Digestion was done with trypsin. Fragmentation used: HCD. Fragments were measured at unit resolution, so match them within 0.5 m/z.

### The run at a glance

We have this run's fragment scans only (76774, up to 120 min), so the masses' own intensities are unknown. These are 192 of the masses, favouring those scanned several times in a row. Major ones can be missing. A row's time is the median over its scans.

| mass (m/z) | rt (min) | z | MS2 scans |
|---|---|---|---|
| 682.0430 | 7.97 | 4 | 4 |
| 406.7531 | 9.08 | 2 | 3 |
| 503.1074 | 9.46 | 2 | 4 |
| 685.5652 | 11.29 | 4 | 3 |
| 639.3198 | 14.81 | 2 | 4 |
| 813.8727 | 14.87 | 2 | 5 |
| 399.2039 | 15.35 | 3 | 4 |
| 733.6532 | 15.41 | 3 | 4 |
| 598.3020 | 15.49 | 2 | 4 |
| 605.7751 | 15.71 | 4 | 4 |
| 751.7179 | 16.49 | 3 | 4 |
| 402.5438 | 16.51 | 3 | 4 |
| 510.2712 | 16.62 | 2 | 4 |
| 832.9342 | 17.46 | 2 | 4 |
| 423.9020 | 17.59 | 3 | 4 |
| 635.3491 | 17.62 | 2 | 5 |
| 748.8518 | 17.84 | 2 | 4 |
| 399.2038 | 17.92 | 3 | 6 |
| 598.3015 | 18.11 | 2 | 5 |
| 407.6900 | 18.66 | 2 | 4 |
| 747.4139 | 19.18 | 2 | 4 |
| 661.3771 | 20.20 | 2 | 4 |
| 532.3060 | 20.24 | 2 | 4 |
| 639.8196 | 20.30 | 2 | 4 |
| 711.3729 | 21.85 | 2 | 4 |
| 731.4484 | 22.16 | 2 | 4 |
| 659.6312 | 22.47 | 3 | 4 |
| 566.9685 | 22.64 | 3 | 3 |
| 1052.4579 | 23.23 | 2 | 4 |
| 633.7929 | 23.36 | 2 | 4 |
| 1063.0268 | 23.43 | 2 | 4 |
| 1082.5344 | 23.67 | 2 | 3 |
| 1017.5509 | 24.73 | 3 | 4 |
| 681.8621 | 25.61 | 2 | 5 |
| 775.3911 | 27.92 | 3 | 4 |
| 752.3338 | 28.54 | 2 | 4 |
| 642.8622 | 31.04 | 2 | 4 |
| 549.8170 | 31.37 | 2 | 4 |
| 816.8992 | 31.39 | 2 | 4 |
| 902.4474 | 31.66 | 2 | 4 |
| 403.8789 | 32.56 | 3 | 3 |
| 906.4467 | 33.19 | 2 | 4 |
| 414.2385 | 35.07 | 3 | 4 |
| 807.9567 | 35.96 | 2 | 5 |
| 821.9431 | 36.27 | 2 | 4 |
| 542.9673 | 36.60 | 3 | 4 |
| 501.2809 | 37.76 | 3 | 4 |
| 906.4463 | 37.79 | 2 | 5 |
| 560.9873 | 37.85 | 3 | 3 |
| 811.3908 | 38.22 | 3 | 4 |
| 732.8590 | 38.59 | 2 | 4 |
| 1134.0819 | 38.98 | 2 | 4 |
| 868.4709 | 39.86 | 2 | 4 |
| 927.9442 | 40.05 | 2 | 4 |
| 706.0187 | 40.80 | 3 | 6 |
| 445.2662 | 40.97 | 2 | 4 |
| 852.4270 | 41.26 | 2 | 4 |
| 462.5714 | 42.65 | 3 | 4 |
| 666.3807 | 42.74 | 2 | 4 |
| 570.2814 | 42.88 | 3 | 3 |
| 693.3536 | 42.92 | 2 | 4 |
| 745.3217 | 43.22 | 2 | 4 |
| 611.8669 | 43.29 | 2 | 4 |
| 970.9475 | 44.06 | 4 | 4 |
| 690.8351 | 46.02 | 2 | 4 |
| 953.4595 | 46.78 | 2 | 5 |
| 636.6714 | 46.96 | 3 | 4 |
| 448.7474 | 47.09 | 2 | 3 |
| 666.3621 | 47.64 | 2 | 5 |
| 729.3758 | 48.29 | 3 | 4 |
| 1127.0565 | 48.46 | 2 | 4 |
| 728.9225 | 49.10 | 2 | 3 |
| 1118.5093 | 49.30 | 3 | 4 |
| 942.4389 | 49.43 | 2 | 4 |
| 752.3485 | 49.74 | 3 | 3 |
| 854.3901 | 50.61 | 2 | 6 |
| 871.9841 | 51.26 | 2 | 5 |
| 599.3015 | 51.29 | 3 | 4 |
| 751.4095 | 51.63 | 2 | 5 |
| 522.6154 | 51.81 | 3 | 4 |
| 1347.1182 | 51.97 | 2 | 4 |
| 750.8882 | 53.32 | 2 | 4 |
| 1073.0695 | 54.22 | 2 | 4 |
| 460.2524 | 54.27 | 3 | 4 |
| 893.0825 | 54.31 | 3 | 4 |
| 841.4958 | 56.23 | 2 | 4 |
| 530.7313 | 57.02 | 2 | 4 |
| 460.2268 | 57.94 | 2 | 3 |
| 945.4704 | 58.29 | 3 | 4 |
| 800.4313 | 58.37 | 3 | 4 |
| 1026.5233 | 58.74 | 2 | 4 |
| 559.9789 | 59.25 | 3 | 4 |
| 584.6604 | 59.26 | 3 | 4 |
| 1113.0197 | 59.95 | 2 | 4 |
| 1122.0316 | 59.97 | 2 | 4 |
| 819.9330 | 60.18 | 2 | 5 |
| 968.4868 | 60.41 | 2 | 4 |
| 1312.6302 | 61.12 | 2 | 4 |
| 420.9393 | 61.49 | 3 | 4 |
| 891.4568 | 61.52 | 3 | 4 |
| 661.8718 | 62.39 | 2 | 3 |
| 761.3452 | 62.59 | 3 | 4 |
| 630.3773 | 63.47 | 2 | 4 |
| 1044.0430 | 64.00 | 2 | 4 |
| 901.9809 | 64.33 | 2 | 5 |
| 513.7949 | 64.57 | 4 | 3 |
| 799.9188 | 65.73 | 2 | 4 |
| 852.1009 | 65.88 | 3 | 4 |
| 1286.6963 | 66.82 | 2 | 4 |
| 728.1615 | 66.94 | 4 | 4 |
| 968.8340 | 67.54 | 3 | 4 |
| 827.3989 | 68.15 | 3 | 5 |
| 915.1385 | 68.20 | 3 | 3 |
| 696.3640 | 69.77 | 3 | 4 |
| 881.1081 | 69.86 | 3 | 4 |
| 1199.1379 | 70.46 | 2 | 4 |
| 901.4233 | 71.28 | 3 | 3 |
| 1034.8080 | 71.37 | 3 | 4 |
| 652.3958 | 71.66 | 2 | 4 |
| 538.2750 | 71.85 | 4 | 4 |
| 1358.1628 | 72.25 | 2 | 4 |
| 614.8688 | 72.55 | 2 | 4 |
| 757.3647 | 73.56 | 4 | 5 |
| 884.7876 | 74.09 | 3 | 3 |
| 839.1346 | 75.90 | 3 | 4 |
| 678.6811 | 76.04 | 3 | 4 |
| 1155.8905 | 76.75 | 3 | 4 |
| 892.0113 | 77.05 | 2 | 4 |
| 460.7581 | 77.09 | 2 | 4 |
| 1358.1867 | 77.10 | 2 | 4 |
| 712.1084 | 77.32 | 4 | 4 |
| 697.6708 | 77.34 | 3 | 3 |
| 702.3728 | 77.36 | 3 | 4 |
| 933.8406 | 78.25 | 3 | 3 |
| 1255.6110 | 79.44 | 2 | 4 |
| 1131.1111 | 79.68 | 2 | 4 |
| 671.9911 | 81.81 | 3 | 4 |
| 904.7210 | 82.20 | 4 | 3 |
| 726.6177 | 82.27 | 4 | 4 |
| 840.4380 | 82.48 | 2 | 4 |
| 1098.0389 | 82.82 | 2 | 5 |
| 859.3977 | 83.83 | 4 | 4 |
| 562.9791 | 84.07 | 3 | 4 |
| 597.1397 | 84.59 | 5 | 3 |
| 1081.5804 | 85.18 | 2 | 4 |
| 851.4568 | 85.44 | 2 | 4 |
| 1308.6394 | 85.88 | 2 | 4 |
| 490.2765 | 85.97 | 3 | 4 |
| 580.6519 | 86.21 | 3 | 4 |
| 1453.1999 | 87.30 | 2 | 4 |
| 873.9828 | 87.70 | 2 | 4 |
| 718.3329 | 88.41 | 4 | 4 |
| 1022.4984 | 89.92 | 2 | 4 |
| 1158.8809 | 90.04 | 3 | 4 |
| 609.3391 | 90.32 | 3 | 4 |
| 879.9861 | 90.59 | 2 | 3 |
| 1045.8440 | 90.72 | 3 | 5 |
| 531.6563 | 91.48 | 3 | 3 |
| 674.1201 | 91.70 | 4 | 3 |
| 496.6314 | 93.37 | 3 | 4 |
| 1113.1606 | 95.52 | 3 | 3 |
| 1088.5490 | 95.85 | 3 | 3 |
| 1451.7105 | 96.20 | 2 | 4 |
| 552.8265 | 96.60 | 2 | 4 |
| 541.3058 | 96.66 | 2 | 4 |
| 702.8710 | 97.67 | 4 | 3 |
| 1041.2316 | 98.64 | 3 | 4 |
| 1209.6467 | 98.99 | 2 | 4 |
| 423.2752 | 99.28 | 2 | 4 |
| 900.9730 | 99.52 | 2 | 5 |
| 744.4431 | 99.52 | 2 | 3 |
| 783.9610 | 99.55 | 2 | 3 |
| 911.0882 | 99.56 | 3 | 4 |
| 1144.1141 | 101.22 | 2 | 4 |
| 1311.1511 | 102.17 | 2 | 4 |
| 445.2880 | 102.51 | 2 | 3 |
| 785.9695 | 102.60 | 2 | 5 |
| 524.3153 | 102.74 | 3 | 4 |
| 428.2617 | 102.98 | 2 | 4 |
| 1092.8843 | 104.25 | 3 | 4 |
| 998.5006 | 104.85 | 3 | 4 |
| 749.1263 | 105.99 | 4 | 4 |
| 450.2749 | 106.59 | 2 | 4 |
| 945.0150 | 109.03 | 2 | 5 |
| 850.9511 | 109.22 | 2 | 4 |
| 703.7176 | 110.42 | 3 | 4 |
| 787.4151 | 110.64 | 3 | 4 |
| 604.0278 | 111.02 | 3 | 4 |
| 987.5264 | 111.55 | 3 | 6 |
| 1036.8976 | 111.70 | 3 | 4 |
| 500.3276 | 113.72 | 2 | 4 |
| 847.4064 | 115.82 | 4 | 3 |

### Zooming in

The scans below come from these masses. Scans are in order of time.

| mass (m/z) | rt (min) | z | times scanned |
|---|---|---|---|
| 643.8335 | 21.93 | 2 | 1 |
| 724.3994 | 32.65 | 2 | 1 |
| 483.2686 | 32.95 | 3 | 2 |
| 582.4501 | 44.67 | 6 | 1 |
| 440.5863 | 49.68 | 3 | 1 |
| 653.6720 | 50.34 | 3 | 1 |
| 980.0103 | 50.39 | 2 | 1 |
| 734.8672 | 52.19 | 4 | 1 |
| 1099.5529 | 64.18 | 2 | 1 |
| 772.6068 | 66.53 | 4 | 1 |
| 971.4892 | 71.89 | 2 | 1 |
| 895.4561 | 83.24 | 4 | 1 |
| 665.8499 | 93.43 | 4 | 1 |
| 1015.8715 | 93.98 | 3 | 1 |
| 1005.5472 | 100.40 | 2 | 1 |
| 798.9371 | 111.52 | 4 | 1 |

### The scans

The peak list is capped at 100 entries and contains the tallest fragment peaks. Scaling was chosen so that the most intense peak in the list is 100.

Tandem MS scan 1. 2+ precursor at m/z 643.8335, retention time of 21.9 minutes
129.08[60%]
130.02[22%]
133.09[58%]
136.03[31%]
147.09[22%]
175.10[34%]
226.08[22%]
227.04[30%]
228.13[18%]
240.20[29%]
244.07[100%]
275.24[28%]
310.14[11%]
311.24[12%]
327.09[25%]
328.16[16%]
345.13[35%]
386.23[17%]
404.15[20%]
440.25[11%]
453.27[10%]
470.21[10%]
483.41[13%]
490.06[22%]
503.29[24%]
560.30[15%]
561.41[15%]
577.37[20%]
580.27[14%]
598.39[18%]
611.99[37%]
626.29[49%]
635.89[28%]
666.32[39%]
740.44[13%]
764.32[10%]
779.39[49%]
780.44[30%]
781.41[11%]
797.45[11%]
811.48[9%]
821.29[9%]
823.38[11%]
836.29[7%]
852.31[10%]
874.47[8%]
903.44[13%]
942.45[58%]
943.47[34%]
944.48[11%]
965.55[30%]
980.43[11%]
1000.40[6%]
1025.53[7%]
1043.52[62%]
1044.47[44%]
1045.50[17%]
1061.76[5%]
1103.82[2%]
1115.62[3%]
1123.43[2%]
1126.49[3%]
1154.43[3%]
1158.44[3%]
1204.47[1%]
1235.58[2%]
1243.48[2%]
Likeliest peptide: DQTYLYVEKK (99%)
Fragment assignments: y1-H2O+ = 129.08, imm(Y) = 136.03, y1+ = 147.09, b2-H2O+ = 226.08, b2-NH3+ = 227.04, b2+ = 244.07, y2+ = 275.24, b3-H2O+ = 327.09, b3+ = 345.13, y3-H2O+ = 386.23, y3+ = 404.15, y4+ = 503.29, y5+ = 666.32, y6+ = 779.39, y6+ isotope = 780.44, y7+ = 942.45, y7+ isotope = 943.47, y8-H2O+ = 1025.53, y8+ = 1043.52, y8+ isotope = 1044.47, b9-NH3+ = 1123.43

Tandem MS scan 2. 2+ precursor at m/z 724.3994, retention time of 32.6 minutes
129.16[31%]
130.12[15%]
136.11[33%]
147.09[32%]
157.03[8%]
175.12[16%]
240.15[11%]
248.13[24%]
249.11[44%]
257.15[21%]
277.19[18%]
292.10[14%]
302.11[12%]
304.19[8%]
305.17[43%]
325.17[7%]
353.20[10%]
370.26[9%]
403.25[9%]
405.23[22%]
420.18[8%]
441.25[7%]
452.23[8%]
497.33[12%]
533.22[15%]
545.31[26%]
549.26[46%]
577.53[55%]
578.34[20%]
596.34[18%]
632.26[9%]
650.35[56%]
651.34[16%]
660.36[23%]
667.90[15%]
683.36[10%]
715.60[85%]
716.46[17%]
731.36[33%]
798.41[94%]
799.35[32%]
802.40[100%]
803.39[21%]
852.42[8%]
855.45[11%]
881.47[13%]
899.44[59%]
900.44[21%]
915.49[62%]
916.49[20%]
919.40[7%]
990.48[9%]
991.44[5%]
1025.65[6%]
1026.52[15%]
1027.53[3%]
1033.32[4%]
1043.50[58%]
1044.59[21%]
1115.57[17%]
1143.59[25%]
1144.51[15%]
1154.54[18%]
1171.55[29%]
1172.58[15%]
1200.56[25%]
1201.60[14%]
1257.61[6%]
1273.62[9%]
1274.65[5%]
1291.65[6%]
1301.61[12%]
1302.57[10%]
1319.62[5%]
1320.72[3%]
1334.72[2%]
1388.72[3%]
Likeliest peptide: LYQQLAADLKER (99%)
Fragment assignments: imm(Y) = 136.11, y1-H2O+ = 157.03, y1+ = 175.12, a2+ = 249.11, b2+ = 277.19, y2+ = 304.19, b3+ = 405.23, b4+ = 533.22, y4+ = 545.31, y5+ = 660.36, y11++ = 667.90, prec-H2O++ = 715.60, y6+ = 731.36, y7+ = 802.40, y7+ isotope = 803.39, y8+ = 915.49, y8+ isotope = 916.49, y9-H2O+ = 1025.65, y9-NH3+ = 1026.52, y9-NH3+ isotope = 1027.53, y9+ = 1043.50, y9+ isotope = 1044.59, y10-NH3+ = 1154.54, y10+ = 1171.55, y10+ isotope = 1172.58, b11+ = 1273.62, b11+ isotope = 1274.65, y11+ = 1334.72

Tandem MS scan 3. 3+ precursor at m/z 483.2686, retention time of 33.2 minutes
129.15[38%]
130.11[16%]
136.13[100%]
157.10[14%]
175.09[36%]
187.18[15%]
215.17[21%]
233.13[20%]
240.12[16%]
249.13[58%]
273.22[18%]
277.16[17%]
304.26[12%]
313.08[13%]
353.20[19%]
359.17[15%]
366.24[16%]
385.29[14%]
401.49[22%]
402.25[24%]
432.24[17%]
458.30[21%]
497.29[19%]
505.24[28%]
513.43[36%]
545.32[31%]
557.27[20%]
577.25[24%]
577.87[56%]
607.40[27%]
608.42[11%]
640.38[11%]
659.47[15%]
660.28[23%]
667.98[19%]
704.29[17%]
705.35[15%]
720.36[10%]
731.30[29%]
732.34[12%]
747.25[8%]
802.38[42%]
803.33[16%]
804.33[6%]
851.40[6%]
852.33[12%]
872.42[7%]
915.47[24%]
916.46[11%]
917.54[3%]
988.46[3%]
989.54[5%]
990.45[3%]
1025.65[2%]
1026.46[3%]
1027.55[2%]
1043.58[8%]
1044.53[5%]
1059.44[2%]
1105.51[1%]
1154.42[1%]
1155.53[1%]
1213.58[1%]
Same neutral mass as scan 2, at another charge. Shared peaks include that scan's y2+, y4+, y5+, y6+, y7+, y8+, y9+ and y11++.
Likeliest peptide: LYQQLAADLKER (99%)
Fragment assignments: imm(Y) = 136.13, y1-H2O+ = 157.10, y1+ = 175.09, a2+ = 249.13, y4++ = 273.22, b2+ = 277.16, y2+ = 304.26, b6++ = 359.17, y6++ = 366.24, y7++ = 401.49, y3+ = 432.24, y8++ = 458.30, a4+ = 505.24, y9-H2O++ = 513.43, y4+ = 545.32, y10-H2O++ = 577.25, y5+ = 660.28, y11++ = 667.98, y6+ = 731.30, y6+ isotope = 732.34, y7+ = 802.38, y7+ isotope = 803.33, y8+ = 915.47, y8+ isotope = 916.46, a9+ = 988.46, y9-H2O+ = 1025.65, y9-NH3+ = 1026.46, y9-NH3+ isotope = 1027.55, y9+ = 1043.58, y9+ isotope = 1044.53

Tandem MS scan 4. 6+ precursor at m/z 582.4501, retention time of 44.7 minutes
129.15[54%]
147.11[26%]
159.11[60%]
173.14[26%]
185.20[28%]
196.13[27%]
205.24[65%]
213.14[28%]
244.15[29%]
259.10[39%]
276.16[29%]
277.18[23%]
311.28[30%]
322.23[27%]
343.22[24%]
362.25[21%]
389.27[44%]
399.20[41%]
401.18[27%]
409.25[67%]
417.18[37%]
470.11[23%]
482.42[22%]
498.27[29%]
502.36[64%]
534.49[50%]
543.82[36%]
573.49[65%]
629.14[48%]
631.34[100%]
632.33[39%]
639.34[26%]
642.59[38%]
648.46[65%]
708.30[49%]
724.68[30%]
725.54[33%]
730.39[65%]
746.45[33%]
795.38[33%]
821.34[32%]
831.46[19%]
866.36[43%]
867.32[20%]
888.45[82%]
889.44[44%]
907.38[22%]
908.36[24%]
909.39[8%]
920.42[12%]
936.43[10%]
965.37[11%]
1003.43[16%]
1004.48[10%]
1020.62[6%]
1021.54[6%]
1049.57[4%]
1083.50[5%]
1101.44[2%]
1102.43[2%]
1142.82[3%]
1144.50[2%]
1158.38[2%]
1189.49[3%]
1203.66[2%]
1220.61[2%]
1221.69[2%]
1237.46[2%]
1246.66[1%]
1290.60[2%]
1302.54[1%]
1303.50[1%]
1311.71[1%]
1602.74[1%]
Likeliest peptide: RHDPDEADRALQSHLNSVSATWHAFGQTTNK (99%)
Fragment assignments: a1+ or y1-H2O+ = 129.15, y1+ = 147.11, imm(W) = 159.11, b3++ = 205.24, y2-NH3+ = 244.15, b2-H2O+ = 276.16, b5++ = 311.28, y3+ = 362.25, b3+ = 409.25, y9++ = 502.36, y6+ = 648.46, b13++ = 746.45, y7+ = 795.38, b7+ = 821.34, y8+ = 866.36, y8+ isotope = 867.32, a8+ or y25-H2O+++ = 908.36, b8+ = 936.43, y9+ = 1003.43, y9+ isotope = 1004.48, b18++ = 1021.54, y10+ = 1189.49, y11+ = 1290.60

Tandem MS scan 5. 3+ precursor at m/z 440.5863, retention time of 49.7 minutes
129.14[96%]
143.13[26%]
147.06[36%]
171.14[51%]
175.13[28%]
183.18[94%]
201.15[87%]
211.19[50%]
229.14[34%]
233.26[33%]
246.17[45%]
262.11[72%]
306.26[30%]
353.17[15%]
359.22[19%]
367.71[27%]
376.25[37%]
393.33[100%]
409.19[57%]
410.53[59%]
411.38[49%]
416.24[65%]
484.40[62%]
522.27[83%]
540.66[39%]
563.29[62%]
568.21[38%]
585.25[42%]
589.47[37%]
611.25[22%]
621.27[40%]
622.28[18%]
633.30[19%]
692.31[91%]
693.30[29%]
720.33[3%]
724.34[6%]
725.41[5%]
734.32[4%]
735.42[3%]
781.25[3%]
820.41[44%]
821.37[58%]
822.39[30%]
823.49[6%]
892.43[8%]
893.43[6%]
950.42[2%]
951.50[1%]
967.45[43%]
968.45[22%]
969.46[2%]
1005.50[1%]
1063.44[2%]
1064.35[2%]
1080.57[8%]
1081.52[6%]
Likeliest peptide: AAPLFKEFGALR (98%)
Fragment assignments: b2+ = 143.13, y1+ = 175.13, b4+ = 353.17, y3+ = 359.22, y10+++ = 393.33, y7++ = 410.53, y4+ = 416.24, y8++ = 484.40, y9++ = 540.66, y5+ = 563.29, y10++ = 589.47, b6-NH3+ = 611.25, y6+ = 692.31, y6+ isotope = 693.30, y7+ = 820.41, y8-NH3+ = 950.42, y8-NH3+ isotope = 951.50, y8+ = 967.45, y8+ isotope = 968.45, y9+ = 1080.57, y9+ isotope = 1081.52

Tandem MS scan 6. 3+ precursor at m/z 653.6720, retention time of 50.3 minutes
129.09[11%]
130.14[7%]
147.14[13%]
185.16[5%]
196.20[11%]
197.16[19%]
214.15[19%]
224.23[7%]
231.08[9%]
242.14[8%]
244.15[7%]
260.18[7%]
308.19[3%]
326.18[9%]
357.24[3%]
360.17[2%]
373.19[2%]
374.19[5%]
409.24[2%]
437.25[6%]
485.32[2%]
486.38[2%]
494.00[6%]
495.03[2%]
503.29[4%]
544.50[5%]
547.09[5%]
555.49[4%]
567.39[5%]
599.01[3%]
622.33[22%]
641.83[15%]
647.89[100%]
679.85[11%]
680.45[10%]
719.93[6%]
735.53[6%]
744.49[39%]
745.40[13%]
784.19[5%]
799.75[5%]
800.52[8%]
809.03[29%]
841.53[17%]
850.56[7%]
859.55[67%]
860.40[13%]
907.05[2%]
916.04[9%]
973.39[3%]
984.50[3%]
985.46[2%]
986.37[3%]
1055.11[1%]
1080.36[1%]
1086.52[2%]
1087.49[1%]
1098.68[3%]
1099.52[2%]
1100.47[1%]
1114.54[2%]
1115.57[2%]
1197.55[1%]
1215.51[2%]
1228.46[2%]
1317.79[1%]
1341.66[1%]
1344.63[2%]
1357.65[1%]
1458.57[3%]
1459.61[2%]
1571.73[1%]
Likeliest peptide: QLTEEDGVRSVIEENIK (99%)
Fragment assignments: y1-H2O+ = 129.09, y1+ = 147.14, a2+ = 214.15, b2-H2O+ = 224.23, y2+ = 260.18, b3-NH3+ = 326.18, y6++ = 373.19, y3+ = 374.19, y4+ = 503.29, y9++ = 544.50, y11++ = 622.33, prec-H2O+++ = 647.89, y12++ = 679.85, b13-H2O++ = 719.93, y13-H2O++ = 735.53, y13++ = 744.49, y14++ = 809.03, b15-H2O++ = 841.53, y15++ = 859.55, y16++ = 916.04

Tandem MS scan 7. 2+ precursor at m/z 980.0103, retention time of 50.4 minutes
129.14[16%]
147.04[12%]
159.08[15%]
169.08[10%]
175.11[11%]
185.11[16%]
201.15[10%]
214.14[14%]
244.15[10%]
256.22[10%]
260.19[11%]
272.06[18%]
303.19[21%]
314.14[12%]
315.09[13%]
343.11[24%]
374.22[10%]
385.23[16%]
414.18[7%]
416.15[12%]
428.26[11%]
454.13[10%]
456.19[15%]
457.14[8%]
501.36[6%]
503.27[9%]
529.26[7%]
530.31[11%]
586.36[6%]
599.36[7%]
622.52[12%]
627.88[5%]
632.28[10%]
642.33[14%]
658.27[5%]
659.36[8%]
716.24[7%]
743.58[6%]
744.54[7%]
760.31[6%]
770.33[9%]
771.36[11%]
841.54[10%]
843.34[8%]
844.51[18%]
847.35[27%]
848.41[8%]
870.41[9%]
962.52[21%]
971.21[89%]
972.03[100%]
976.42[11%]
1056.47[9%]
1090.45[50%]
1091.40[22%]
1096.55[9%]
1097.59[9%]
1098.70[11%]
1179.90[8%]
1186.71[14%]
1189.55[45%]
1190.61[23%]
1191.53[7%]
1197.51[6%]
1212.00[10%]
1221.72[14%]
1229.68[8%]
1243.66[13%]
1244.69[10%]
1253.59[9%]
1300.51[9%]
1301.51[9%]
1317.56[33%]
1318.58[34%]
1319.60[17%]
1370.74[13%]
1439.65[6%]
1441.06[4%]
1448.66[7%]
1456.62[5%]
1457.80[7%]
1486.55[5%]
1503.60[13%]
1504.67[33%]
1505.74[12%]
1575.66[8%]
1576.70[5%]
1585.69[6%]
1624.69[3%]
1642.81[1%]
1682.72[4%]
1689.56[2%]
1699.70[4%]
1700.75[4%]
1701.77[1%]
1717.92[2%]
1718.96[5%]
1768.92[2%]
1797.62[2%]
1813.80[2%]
The same neutral mass as scan 6, at another charge and at about the same time. Recurring here: scan 6's y1+, y2+, y3+, y4+, y11++ and y13++.
Likeliest peptide: QLTEEDGVRSVIEENIK (90%)
Fragment assignments: y1-H2O+ = 129.14, y1+ = 147.04, a2+ = 214.14, y2+ = 260.19, a3+ = 315.09, b3+ = 343.11, y3+ = 374.22, b4-H2O+ = 454.13, y4+ = 503.27, y11++ = 622.52, y5+ = 632.28, b6+ = 716.24, y13++ = 744.54, y7+ = 844.51, prec-H2O++ = 971.21, y10+ = 1186.71, b11-NH3+ = 1197.51, y11+ = 1243.66, y11+ isotope = 1244.69, b13-NH3+ = 1439.65, b13+ = 1456.62, b14+ = 1585.69, b15-NH3+ = 1682.72, y15-NH3+ = 1700.75, y15-NH3+ isotope = 1701.77, y15+ = 1717.92, y16-NH3+ = 1813.80

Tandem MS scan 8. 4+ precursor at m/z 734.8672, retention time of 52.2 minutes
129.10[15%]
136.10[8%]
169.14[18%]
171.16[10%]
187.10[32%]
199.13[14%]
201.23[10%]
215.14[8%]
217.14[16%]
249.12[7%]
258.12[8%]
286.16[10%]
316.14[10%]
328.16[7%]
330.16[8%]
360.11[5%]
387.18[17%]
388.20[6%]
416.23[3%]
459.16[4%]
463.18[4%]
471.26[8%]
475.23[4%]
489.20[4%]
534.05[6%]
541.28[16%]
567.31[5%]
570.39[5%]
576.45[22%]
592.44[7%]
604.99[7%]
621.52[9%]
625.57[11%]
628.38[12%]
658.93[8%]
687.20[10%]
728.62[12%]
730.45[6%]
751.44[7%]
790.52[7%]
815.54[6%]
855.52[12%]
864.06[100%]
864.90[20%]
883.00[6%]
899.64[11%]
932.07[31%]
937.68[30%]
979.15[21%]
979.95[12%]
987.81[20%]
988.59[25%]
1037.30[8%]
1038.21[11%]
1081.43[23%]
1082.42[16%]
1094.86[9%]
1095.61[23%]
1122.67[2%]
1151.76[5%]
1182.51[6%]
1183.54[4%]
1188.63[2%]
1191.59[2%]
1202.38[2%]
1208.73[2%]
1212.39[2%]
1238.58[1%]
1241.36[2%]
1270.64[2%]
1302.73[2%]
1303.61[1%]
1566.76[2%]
Likeliest peptide: AGEEFTIDVTFPEEYHAENLKGK(+42.01)AAK (45%); AGEEFTIDVTFPEEYHAENLKGKAAK(+42.01) (25%); AGEEFTIDVTFPEEYHAENLK(+42.01)GKAAK (15%)
Too few site-determining ions to place the modification firmly.
Fragment assignments for the leading candidate: b2+ = 129.10, imm(Y) = 136.10, y2-NH3+ = 201.23, b3+ = 258.12, b4+ = 387.18, b4+ isotope = 388.20, y4+ = 459.16, b5+ = 534.05, y15+++ = 576.45, y11++ = 604.99, y16+++ = 625.57, y14++ = 815.54, y15++ = 864.06, y16++ = 937.68, y17-H2O++ = 979.15, y17++ = 987.81, b19-H2O++ = 1081.43, y19++ = 1094.86, y20++ = 1151.76, a11+ = 1182.51, y11-NH3+ = 1191.59, y11+ = 1208.73

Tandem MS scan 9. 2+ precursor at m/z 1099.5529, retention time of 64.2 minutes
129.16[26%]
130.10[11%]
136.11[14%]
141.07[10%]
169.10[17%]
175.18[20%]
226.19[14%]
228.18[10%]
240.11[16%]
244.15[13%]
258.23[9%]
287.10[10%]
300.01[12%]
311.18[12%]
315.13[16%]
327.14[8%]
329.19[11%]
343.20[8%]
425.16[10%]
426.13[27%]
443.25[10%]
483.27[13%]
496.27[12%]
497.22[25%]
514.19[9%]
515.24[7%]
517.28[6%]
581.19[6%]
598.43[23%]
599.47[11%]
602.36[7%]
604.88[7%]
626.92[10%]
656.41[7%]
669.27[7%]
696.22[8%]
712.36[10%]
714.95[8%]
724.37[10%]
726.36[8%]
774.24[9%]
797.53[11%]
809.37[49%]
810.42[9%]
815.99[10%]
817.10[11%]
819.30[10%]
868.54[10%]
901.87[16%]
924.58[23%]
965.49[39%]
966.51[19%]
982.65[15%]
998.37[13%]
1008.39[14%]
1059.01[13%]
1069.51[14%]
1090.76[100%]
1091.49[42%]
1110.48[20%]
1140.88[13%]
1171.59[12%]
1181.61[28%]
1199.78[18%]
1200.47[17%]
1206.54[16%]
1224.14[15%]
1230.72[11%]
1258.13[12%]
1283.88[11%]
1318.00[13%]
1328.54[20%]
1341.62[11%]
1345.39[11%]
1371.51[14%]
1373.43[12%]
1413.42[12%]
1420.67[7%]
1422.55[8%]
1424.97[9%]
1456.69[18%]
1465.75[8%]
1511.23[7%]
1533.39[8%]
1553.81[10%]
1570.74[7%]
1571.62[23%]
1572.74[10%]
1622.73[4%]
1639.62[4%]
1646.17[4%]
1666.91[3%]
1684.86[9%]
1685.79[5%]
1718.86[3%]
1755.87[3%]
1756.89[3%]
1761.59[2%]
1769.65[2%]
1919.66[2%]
Likeliest peptide: QWQAIDKFAGEN(+0.98)TIYGSIR (95%)
Fragment assignments: imm(Y) = 136.11, y1+ = 175.18, a2+ = 287.10, b2+ = 315.13, b3-H2O+ = 425.16, b3-NH3+ = 426.13, b3+ = 443.25, b4-H2O+ = 496.27, b4-NH3+ = 497.22, b4+ = 514.19, b6-H2O+ = 724.37, y7+ = 809.37, y7+ isotope = 810.42, y8+ = 924.58, prec-H2O++ = 1090.76, prec-NH3++ = 1091.49, y10+ = 1110.48, y11+ = 1181.61, y12+ = 1328.54, b12-H2O+ = 1371.51, y13+ = 1456.69, y14-H2O+ = 1553.81, y14+ = 1571.62, y14+ isotope = 1572.74, y15-H2O+ = 1666.91, y15+ = 1684.86, y15+ isotope = 1685.79, y16+ = 1755.87, y16+ isotope = 1756.89

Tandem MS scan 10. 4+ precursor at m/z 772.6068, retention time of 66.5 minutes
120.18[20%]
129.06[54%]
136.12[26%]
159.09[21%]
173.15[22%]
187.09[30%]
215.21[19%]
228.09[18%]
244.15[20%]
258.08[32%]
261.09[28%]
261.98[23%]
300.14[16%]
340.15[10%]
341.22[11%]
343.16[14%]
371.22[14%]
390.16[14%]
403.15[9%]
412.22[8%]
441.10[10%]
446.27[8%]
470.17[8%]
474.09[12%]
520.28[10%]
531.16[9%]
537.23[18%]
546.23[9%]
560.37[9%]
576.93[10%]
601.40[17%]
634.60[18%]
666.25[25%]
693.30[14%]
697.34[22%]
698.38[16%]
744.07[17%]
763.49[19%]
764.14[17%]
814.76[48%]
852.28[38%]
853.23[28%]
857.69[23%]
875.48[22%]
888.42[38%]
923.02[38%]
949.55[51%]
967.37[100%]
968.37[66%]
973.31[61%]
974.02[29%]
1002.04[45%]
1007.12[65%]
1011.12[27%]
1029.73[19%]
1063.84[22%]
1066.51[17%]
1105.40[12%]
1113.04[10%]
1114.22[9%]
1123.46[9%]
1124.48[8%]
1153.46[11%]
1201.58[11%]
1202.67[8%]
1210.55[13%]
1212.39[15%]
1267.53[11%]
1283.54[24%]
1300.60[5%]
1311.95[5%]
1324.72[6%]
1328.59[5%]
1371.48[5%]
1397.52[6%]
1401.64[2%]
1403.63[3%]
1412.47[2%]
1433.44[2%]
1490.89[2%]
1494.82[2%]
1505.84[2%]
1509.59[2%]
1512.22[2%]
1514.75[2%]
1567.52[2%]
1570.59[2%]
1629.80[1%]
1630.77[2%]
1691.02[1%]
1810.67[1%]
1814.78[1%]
Likeliest peptide: EKDGAVEAEDR(+0.98)VTIDFTGSVDGEEFEGGK (65%); EKDGAVEAEDRVTIDFTGSVDGEEFEGGK as its M+1 isotope (25%)
The 1 Da shift has two readings: isotope or deamidation.
Fragment assignments for the leading candidate: y1-H2O+ = 129.06, b3++ or y2-NH3+ = 187.09, y3-NH3+ = 244.15, b2+ = 258.08, y3+ = 261.09, y4+ = 390.16, b4-H2O+ = 412.22, y5-NH3+ = 520.28, y5+ = 537.23, b11++ = 601.40, y6+ = 666.25, y21+++ = 763.49, y8+ = 852.28, y9+ = 967.37, y9+ isotope = 968.37, y10+ = 1066.51, y11+ = 1153.46, b11+ = 1201.58, b11+ isotope = 1202.67, y12+ = 1210.55, b24-NH3++ or b24-H2O++ = 1267.53, b12-NH3+ = 1283.54, b12+ = 1300.60, b13+ = 1401.64, b14+ = 1514.75, b15+ = 1629.80

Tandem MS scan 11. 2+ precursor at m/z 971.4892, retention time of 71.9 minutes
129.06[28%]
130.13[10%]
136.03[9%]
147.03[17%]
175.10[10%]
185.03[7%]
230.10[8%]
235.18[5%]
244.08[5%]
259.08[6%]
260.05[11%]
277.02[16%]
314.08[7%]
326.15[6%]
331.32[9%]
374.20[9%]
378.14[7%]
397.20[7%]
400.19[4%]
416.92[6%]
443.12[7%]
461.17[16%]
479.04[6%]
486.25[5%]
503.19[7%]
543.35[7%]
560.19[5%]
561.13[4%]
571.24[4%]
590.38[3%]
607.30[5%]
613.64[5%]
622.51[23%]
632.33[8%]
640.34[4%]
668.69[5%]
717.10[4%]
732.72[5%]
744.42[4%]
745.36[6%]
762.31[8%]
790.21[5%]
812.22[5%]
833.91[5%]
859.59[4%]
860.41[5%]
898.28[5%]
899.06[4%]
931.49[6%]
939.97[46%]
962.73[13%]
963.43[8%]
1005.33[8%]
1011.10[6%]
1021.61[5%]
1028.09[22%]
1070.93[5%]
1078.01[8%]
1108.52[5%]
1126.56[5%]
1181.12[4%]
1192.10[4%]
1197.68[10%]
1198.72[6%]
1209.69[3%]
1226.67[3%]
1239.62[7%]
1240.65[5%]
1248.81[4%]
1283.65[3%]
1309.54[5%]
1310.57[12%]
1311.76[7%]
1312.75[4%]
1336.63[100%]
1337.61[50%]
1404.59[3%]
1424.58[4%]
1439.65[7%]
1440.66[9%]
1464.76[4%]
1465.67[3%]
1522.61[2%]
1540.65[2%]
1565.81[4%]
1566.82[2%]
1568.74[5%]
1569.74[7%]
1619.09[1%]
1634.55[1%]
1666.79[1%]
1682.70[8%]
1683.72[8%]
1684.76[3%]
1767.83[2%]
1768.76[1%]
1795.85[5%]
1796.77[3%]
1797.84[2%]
Against scan 6, the neutral mass is about 17.03 Da lighter. The peaks in common include that scan's y1+, y2+, y3+, y4+, y11++ and y13++.
Likeliest peptide: (-17.03)-QLTEEDGVRSVIEENIK (99%)
Fragment assignments: y1-H2O+ = 129.06, y1+ = 147.03, y2+ = 260.05, b3+ = 326.15, y3+ = 374.20, y4-NH3+ = 486.25, y4+ = 503.19, y11++ = 622.51, y5+ = 632.33, y13++ = 744.42, y6+ = 745.36, y8+ = 931.49, prec-H2O++ = 962.73, prec-NH3++ = 963.43, b11+ = 1197.68, b11+ isotope = 1198.72, y11-NH3+ = 1226.67, b12+ = 1310.57, b12+ isotope = 1311.76, b13+ = 1439.65, a14+ = 1540.65, b14+ = 1568.74, b14+ isotope = 1569.74, b15+ = 1682.70, b15+ isotope = 1683.72, a16+ = 1767.83, b16+ = 1795.85, b16+ isotope = 1796.77

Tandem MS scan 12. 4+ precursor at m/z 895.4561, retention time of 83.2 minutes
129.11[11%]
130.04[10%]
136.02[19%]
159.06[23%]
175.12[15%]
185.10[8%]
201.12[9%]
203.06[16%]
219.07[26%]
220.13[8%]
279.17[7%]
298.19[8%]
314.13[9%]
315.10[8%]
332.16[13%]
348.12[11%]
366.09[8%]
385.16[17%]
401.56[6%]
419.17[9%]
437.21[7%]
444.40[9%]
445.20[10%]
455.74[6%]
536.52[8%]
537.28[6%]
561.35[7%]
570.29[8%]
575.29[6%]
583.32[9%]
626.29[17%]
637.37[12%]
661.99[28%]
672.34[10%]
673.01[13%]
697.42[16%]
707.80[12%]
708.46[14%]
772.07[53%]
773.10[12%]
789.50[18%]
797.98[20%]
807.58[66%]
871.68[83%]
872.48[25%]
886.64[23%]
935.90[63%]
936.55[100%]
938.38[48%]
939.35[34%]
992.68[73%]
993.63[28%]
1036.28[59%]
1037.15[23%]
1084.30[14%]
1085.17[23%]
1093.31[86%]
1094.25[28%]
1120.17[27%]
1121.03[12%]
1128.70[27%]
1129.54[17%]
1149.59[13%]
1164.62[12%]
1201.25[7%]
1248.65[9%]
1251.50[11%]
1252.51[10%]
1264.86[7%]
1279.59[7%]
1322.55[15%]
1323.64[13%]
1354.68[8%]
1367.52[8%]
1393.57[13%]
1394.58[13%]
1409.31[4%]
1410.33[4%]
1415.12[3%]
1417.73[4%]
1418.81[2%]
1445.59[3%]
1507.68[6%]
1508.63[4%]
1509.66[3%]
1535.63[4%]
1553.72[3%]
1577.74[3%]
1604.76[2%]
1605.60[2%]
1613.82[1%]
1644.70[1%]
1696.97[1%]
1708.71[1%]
Likeliest peptide: MAEIGEHVAPSEAANSLEQAQAAAERLGYPVLVR as its M+1 isotope (80%); MAEIGEHVAPSEAAN(+0.98)SLEQAQAAAERLGYPVLVR (5%)
Fragment assignments for the leading candidate: imm(Y) = 136.02, y1+ = 175.12, b2-H2O+ = 185.10, b2+ = 203.06, b3-H2O+ = 314.13, b3+ = 332.16, b7++ = 385.16, b4+ = 445.20, y5+ = 583.32, b12++ = 626.29, b13++ or y18+++ = 661.99, y12++ = 672.34, b14++ = 697.42, y14++ = 772.07, b16++ = 797.98, y15++ = 807.58, y16++ = 871.68, y17++ = 935.90, b9+ = 938.38, b9+ isotope = 939.35, y18++ = 992.68, y19++ = 1036.28, y20-H2O++ = 1084.30, y20++ = 1093.31, y21++ = 1128.70, y22++ = 1164.62, b12+ = 1251.50, b12+ isotope = 1252.51, b13+ = 1322.55, b13+ isotope = 1323.64, b14+ = 1393.57, b14+ isotope = 1394.58, b15+ = 1507.68, b15+ isotope = 1508.63, b16-NH3+ = 1577.74, y15+ = 1613.82

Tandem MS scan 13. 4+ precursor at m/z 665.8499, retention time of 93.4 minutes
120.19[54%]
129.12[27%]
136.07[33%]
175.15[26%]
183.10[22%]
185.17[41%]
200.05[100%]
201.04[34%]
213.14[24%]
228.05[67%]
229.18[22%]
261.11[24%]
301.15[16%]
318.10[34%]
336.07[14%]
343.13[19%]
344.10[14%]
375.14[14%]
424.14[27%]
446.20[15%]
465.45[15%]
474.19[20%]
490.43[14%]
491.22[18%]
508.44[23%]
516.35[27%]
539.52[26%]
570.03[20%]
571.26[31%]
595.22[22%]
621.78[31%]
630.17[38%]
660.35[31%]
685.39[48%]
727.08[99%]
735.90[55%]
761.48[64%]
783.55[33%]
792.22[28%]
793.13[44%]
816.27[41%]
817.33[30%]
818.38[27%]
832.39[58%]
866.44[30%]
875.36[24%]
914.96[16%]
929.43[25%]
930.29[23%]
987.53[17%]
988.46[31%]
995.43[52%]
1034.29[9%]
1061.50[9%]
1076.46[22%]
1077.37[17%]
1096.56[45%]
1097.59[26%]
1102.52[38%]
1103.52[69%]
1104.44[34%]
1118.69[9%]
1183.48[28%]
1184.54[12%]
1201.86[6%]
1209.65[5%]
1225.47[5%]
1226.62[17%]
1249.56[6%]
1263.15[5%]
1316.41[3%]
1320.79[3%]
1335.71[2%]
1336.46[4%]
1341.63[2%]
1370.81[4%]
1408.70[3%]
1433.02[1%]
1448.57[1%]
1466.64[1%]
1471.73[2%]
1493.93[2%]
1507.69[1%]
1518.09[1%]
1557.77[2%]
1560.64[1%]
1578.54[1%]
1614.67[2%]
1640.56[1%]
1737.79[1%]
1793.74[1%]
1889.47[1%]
Likeliest peptide: IALGHHRDDILQTLFLNMFYGGK as its M+1 isotope (80%)
Fragment assignments: imm(F) = 120.19, y1-H2O+ = 129.12, imm(Y) = 136.07, b2+ = 185.17, y3+ = 261.11, y4+ = 424.14, y8++ = 465.45, b5-H2O+ = 474.19, b13+++ = 491.22, b9++ = 508.44, y5+ = 571.26, y10++ = 595.22, b11++ = 621.78, b12++ = 685.39, b13-H2O++ = 727.08, b13++ = 735.90, b14-H2O++ = 783.55, b14++ = 792.22, y7+ = 816.27, b15++ = 866.44, y8+ = 929.43, a9+ = 987.53, y9+ = 1076.46, y9+ isotope = 1077.37, b19++ = 1118.69

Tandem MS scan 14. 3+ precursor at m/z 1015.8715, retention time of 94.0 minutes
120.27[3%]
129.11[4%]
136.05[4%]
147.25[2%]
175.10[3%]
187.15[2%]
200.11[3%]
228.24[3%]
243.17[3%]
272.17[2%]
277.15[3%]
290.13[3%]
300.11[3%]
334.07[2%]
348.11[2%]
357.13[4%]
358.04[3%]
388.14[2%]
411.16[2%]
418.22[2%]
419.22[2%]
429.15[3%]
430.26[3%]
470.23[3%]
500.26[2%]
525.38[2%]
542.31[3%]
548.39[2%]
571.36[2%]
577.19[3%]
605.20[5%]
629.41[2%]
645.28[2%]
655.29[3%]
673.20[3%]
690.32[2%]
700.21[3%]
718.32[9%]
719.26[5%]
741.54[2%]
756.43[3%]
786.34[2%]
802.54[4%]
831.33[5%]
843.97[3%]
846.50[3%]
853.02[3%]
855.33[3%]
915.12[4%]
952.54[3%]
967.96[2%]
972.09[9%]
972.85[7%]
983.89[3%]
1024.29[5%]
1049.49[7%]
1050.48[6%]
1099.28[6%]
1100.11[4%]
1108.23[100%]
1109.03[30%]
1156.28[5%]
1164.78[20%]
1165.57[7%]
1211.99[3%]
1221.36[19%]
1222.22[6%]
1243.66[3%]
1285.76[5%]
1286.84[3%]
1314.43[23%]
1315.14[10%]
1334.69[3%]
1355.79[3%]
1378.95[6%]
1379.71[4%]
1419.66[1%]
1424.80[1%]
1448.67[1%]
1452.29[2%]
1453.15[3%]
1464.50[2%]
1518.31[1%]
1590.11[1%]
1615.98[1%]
Likeliest peptide: AAFEGELIPASQIDRLATLPTYEEAIAR (99%)
Fragment assignments: imm(Y) = 136.05, y1+ = 175.10, b3-H2O+ = 272.17, b3+ = 290.13, b4+ = 419.22, b6+ = 605.20, b7+ = 718.32, b7+ isotope = 719.26, y14++ = 802.54, b8+ = 831.33, y8+ = 952.54, y18++ = 1024.29, y9+ = 1049.49, y9+ isotope = 1050.48, y20++ = 1108.23, y21++ = 1164.78, y22++ = 1221.36, y23++ = 1285.76, y24++ = 1314.43, y12+ = 1334.69, y25++ = 1378.95, y26++ = 1452.29

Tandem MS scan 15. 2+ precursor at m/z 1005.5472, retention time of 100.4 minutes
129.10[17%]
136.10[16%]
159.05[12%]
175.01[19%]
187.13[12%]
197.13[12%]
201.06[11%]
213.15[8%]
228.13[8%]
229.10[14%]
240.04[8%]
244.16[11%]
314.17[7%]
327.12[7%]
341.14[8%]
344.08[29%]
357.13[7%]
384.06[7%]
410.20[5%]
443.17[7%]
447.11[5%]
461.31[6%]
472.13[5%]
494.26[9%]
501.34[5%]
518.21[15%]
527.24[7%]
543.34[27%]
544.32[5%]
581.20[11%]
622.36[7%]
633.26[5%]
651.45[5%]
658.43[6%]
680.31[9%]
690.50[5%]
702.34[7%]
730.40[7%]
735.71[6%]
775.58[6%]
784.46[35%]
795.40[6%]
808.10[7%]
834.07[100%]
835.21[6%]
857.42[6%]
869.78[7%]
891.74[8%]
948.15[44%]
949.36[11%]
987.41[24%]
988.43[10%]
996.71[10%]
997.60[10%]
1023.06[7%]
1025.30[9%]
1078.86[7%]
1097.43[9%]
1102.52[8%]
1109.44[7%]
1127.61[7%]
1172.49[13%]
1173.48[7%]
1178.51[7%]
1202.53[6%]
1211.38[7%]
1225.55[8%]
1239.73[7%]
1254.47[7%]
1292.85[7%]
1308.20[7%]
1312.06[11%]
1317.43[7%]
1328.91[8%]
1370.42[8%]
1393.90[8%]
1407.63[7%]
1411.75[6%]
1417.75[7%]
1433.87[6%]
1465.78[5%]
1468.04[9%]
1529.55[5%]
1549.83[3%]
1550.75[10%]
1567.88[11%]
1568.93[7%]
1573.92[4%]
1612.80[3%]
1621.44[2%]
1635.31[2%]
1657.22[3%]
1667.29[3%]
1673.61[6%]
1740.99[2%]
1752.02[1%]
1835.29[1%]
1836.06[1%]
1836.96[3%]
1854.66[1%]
Likeliest peptide: DIDVPAALIDSEIDVLRR (99%)
Fragment assignments: y1+ = 175.01, a2+ = 201.06, b2+ = 229.10, y2-NH3+ = 314.17, b3-NH3+ = 327.12, b3+ = 344.08, b4+ = 443.17, y4+ = 543.34, y4+ isotope = 544.32, y5+ = 658.43, y14++ = 784.46, b8+ = 795.40, y15++ = 834.07, y16++ = 891.74, y17++ = 948.15, y8+ = 987.41, y8+ isotope = 988.43, prec-H2O++ = 996.71, y9+ = 1102.52, y14-H2O+ = 1549.83, y14-NH3+ = 1550.75, y14+ = 1567.88, y14+ isotope = 1568.93

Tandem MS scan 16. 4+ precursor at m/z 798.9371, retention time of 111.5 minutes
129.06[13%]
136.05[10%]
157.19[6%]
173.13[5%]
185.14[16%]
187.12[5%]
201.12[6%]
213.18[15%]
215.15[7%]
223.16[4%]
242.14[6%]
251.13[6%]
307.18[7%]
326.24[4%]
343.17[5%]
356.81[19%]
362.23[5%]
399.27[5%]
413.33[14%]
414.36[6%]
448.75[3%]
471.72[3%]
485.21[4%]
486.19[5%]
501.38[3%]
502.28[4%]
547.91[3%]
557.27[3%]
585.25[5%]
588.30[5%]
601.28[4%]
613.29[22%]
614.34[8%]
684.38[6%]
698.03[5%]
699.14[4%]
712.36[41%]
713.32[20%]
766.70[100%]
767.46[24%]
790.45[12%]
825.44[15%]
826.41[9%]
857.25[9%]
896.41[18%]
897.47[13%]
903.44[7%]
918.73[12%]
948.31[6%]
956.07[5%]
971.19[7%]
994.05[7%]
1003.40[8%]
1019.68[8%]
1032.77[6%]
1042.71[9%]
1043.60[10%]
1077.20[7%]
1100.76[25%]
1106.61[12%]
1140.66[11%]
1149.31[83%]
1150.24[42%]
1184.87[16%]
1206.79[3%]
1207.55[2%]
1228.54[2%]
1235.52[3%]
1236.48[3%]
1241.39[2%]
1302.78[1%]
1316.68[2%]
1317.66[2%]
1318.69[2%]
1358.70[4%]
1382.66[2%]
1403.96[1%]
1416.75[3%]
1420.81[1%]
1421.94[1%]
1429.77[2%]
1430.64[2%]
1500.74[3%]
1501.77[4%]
Likeliest peptide: no peptide assigned

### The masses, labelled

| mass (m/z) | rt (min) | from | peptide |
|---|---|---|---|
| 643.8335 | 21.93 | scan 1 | DQTYLYVEKK |
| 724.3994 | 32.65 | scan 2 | LYQQLAADLKER |
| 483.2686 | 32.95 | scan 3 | LYQQLAADLKER |
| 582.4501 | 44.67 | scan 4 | RHDPDEADRALQSHLNSVSATWHAFGQTTNK |
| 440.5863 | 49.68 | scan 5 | AAPLFKEFGALR |
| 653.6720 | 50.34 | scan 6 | QLTEEDGVRSVIEENIK |
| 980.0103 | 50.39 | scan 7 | QLTEEDGVRSVIEENIK |
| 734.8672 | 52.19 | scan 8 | AGEEFTIDVTFPEEYHAENLKGK(+42.01)AAK (site uncertain) |
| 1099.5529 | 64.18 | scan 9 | QWQAIDKFAGEN(+0.98)TIYGSIR |
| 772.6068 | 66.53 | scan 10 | EKDGAVEAEDR(+0.98)VTIDFTGSVDGEEFEGGK (uncertain) |
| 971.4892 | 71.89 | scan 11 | (-17.03)-QLTEEDGVRSVIEENIK |
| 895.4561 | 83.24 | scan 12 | MAEIGEHVAPSEAANSLEQAQAAAERLGYPVLVR as its M+1 isotope (modification uncertain) |
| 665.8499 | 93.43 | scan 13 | IALGHHRDDILQTLFLNMFYGGK as its M+1 isotope (uncertain) |
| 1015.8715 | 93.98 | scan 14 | AAFEGELIPASQIDRLATLPTYEEAIAR |
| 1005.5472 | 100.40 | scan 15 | DIDVPAALIDSEIDVLRR |
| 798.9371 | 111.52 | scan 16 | no label |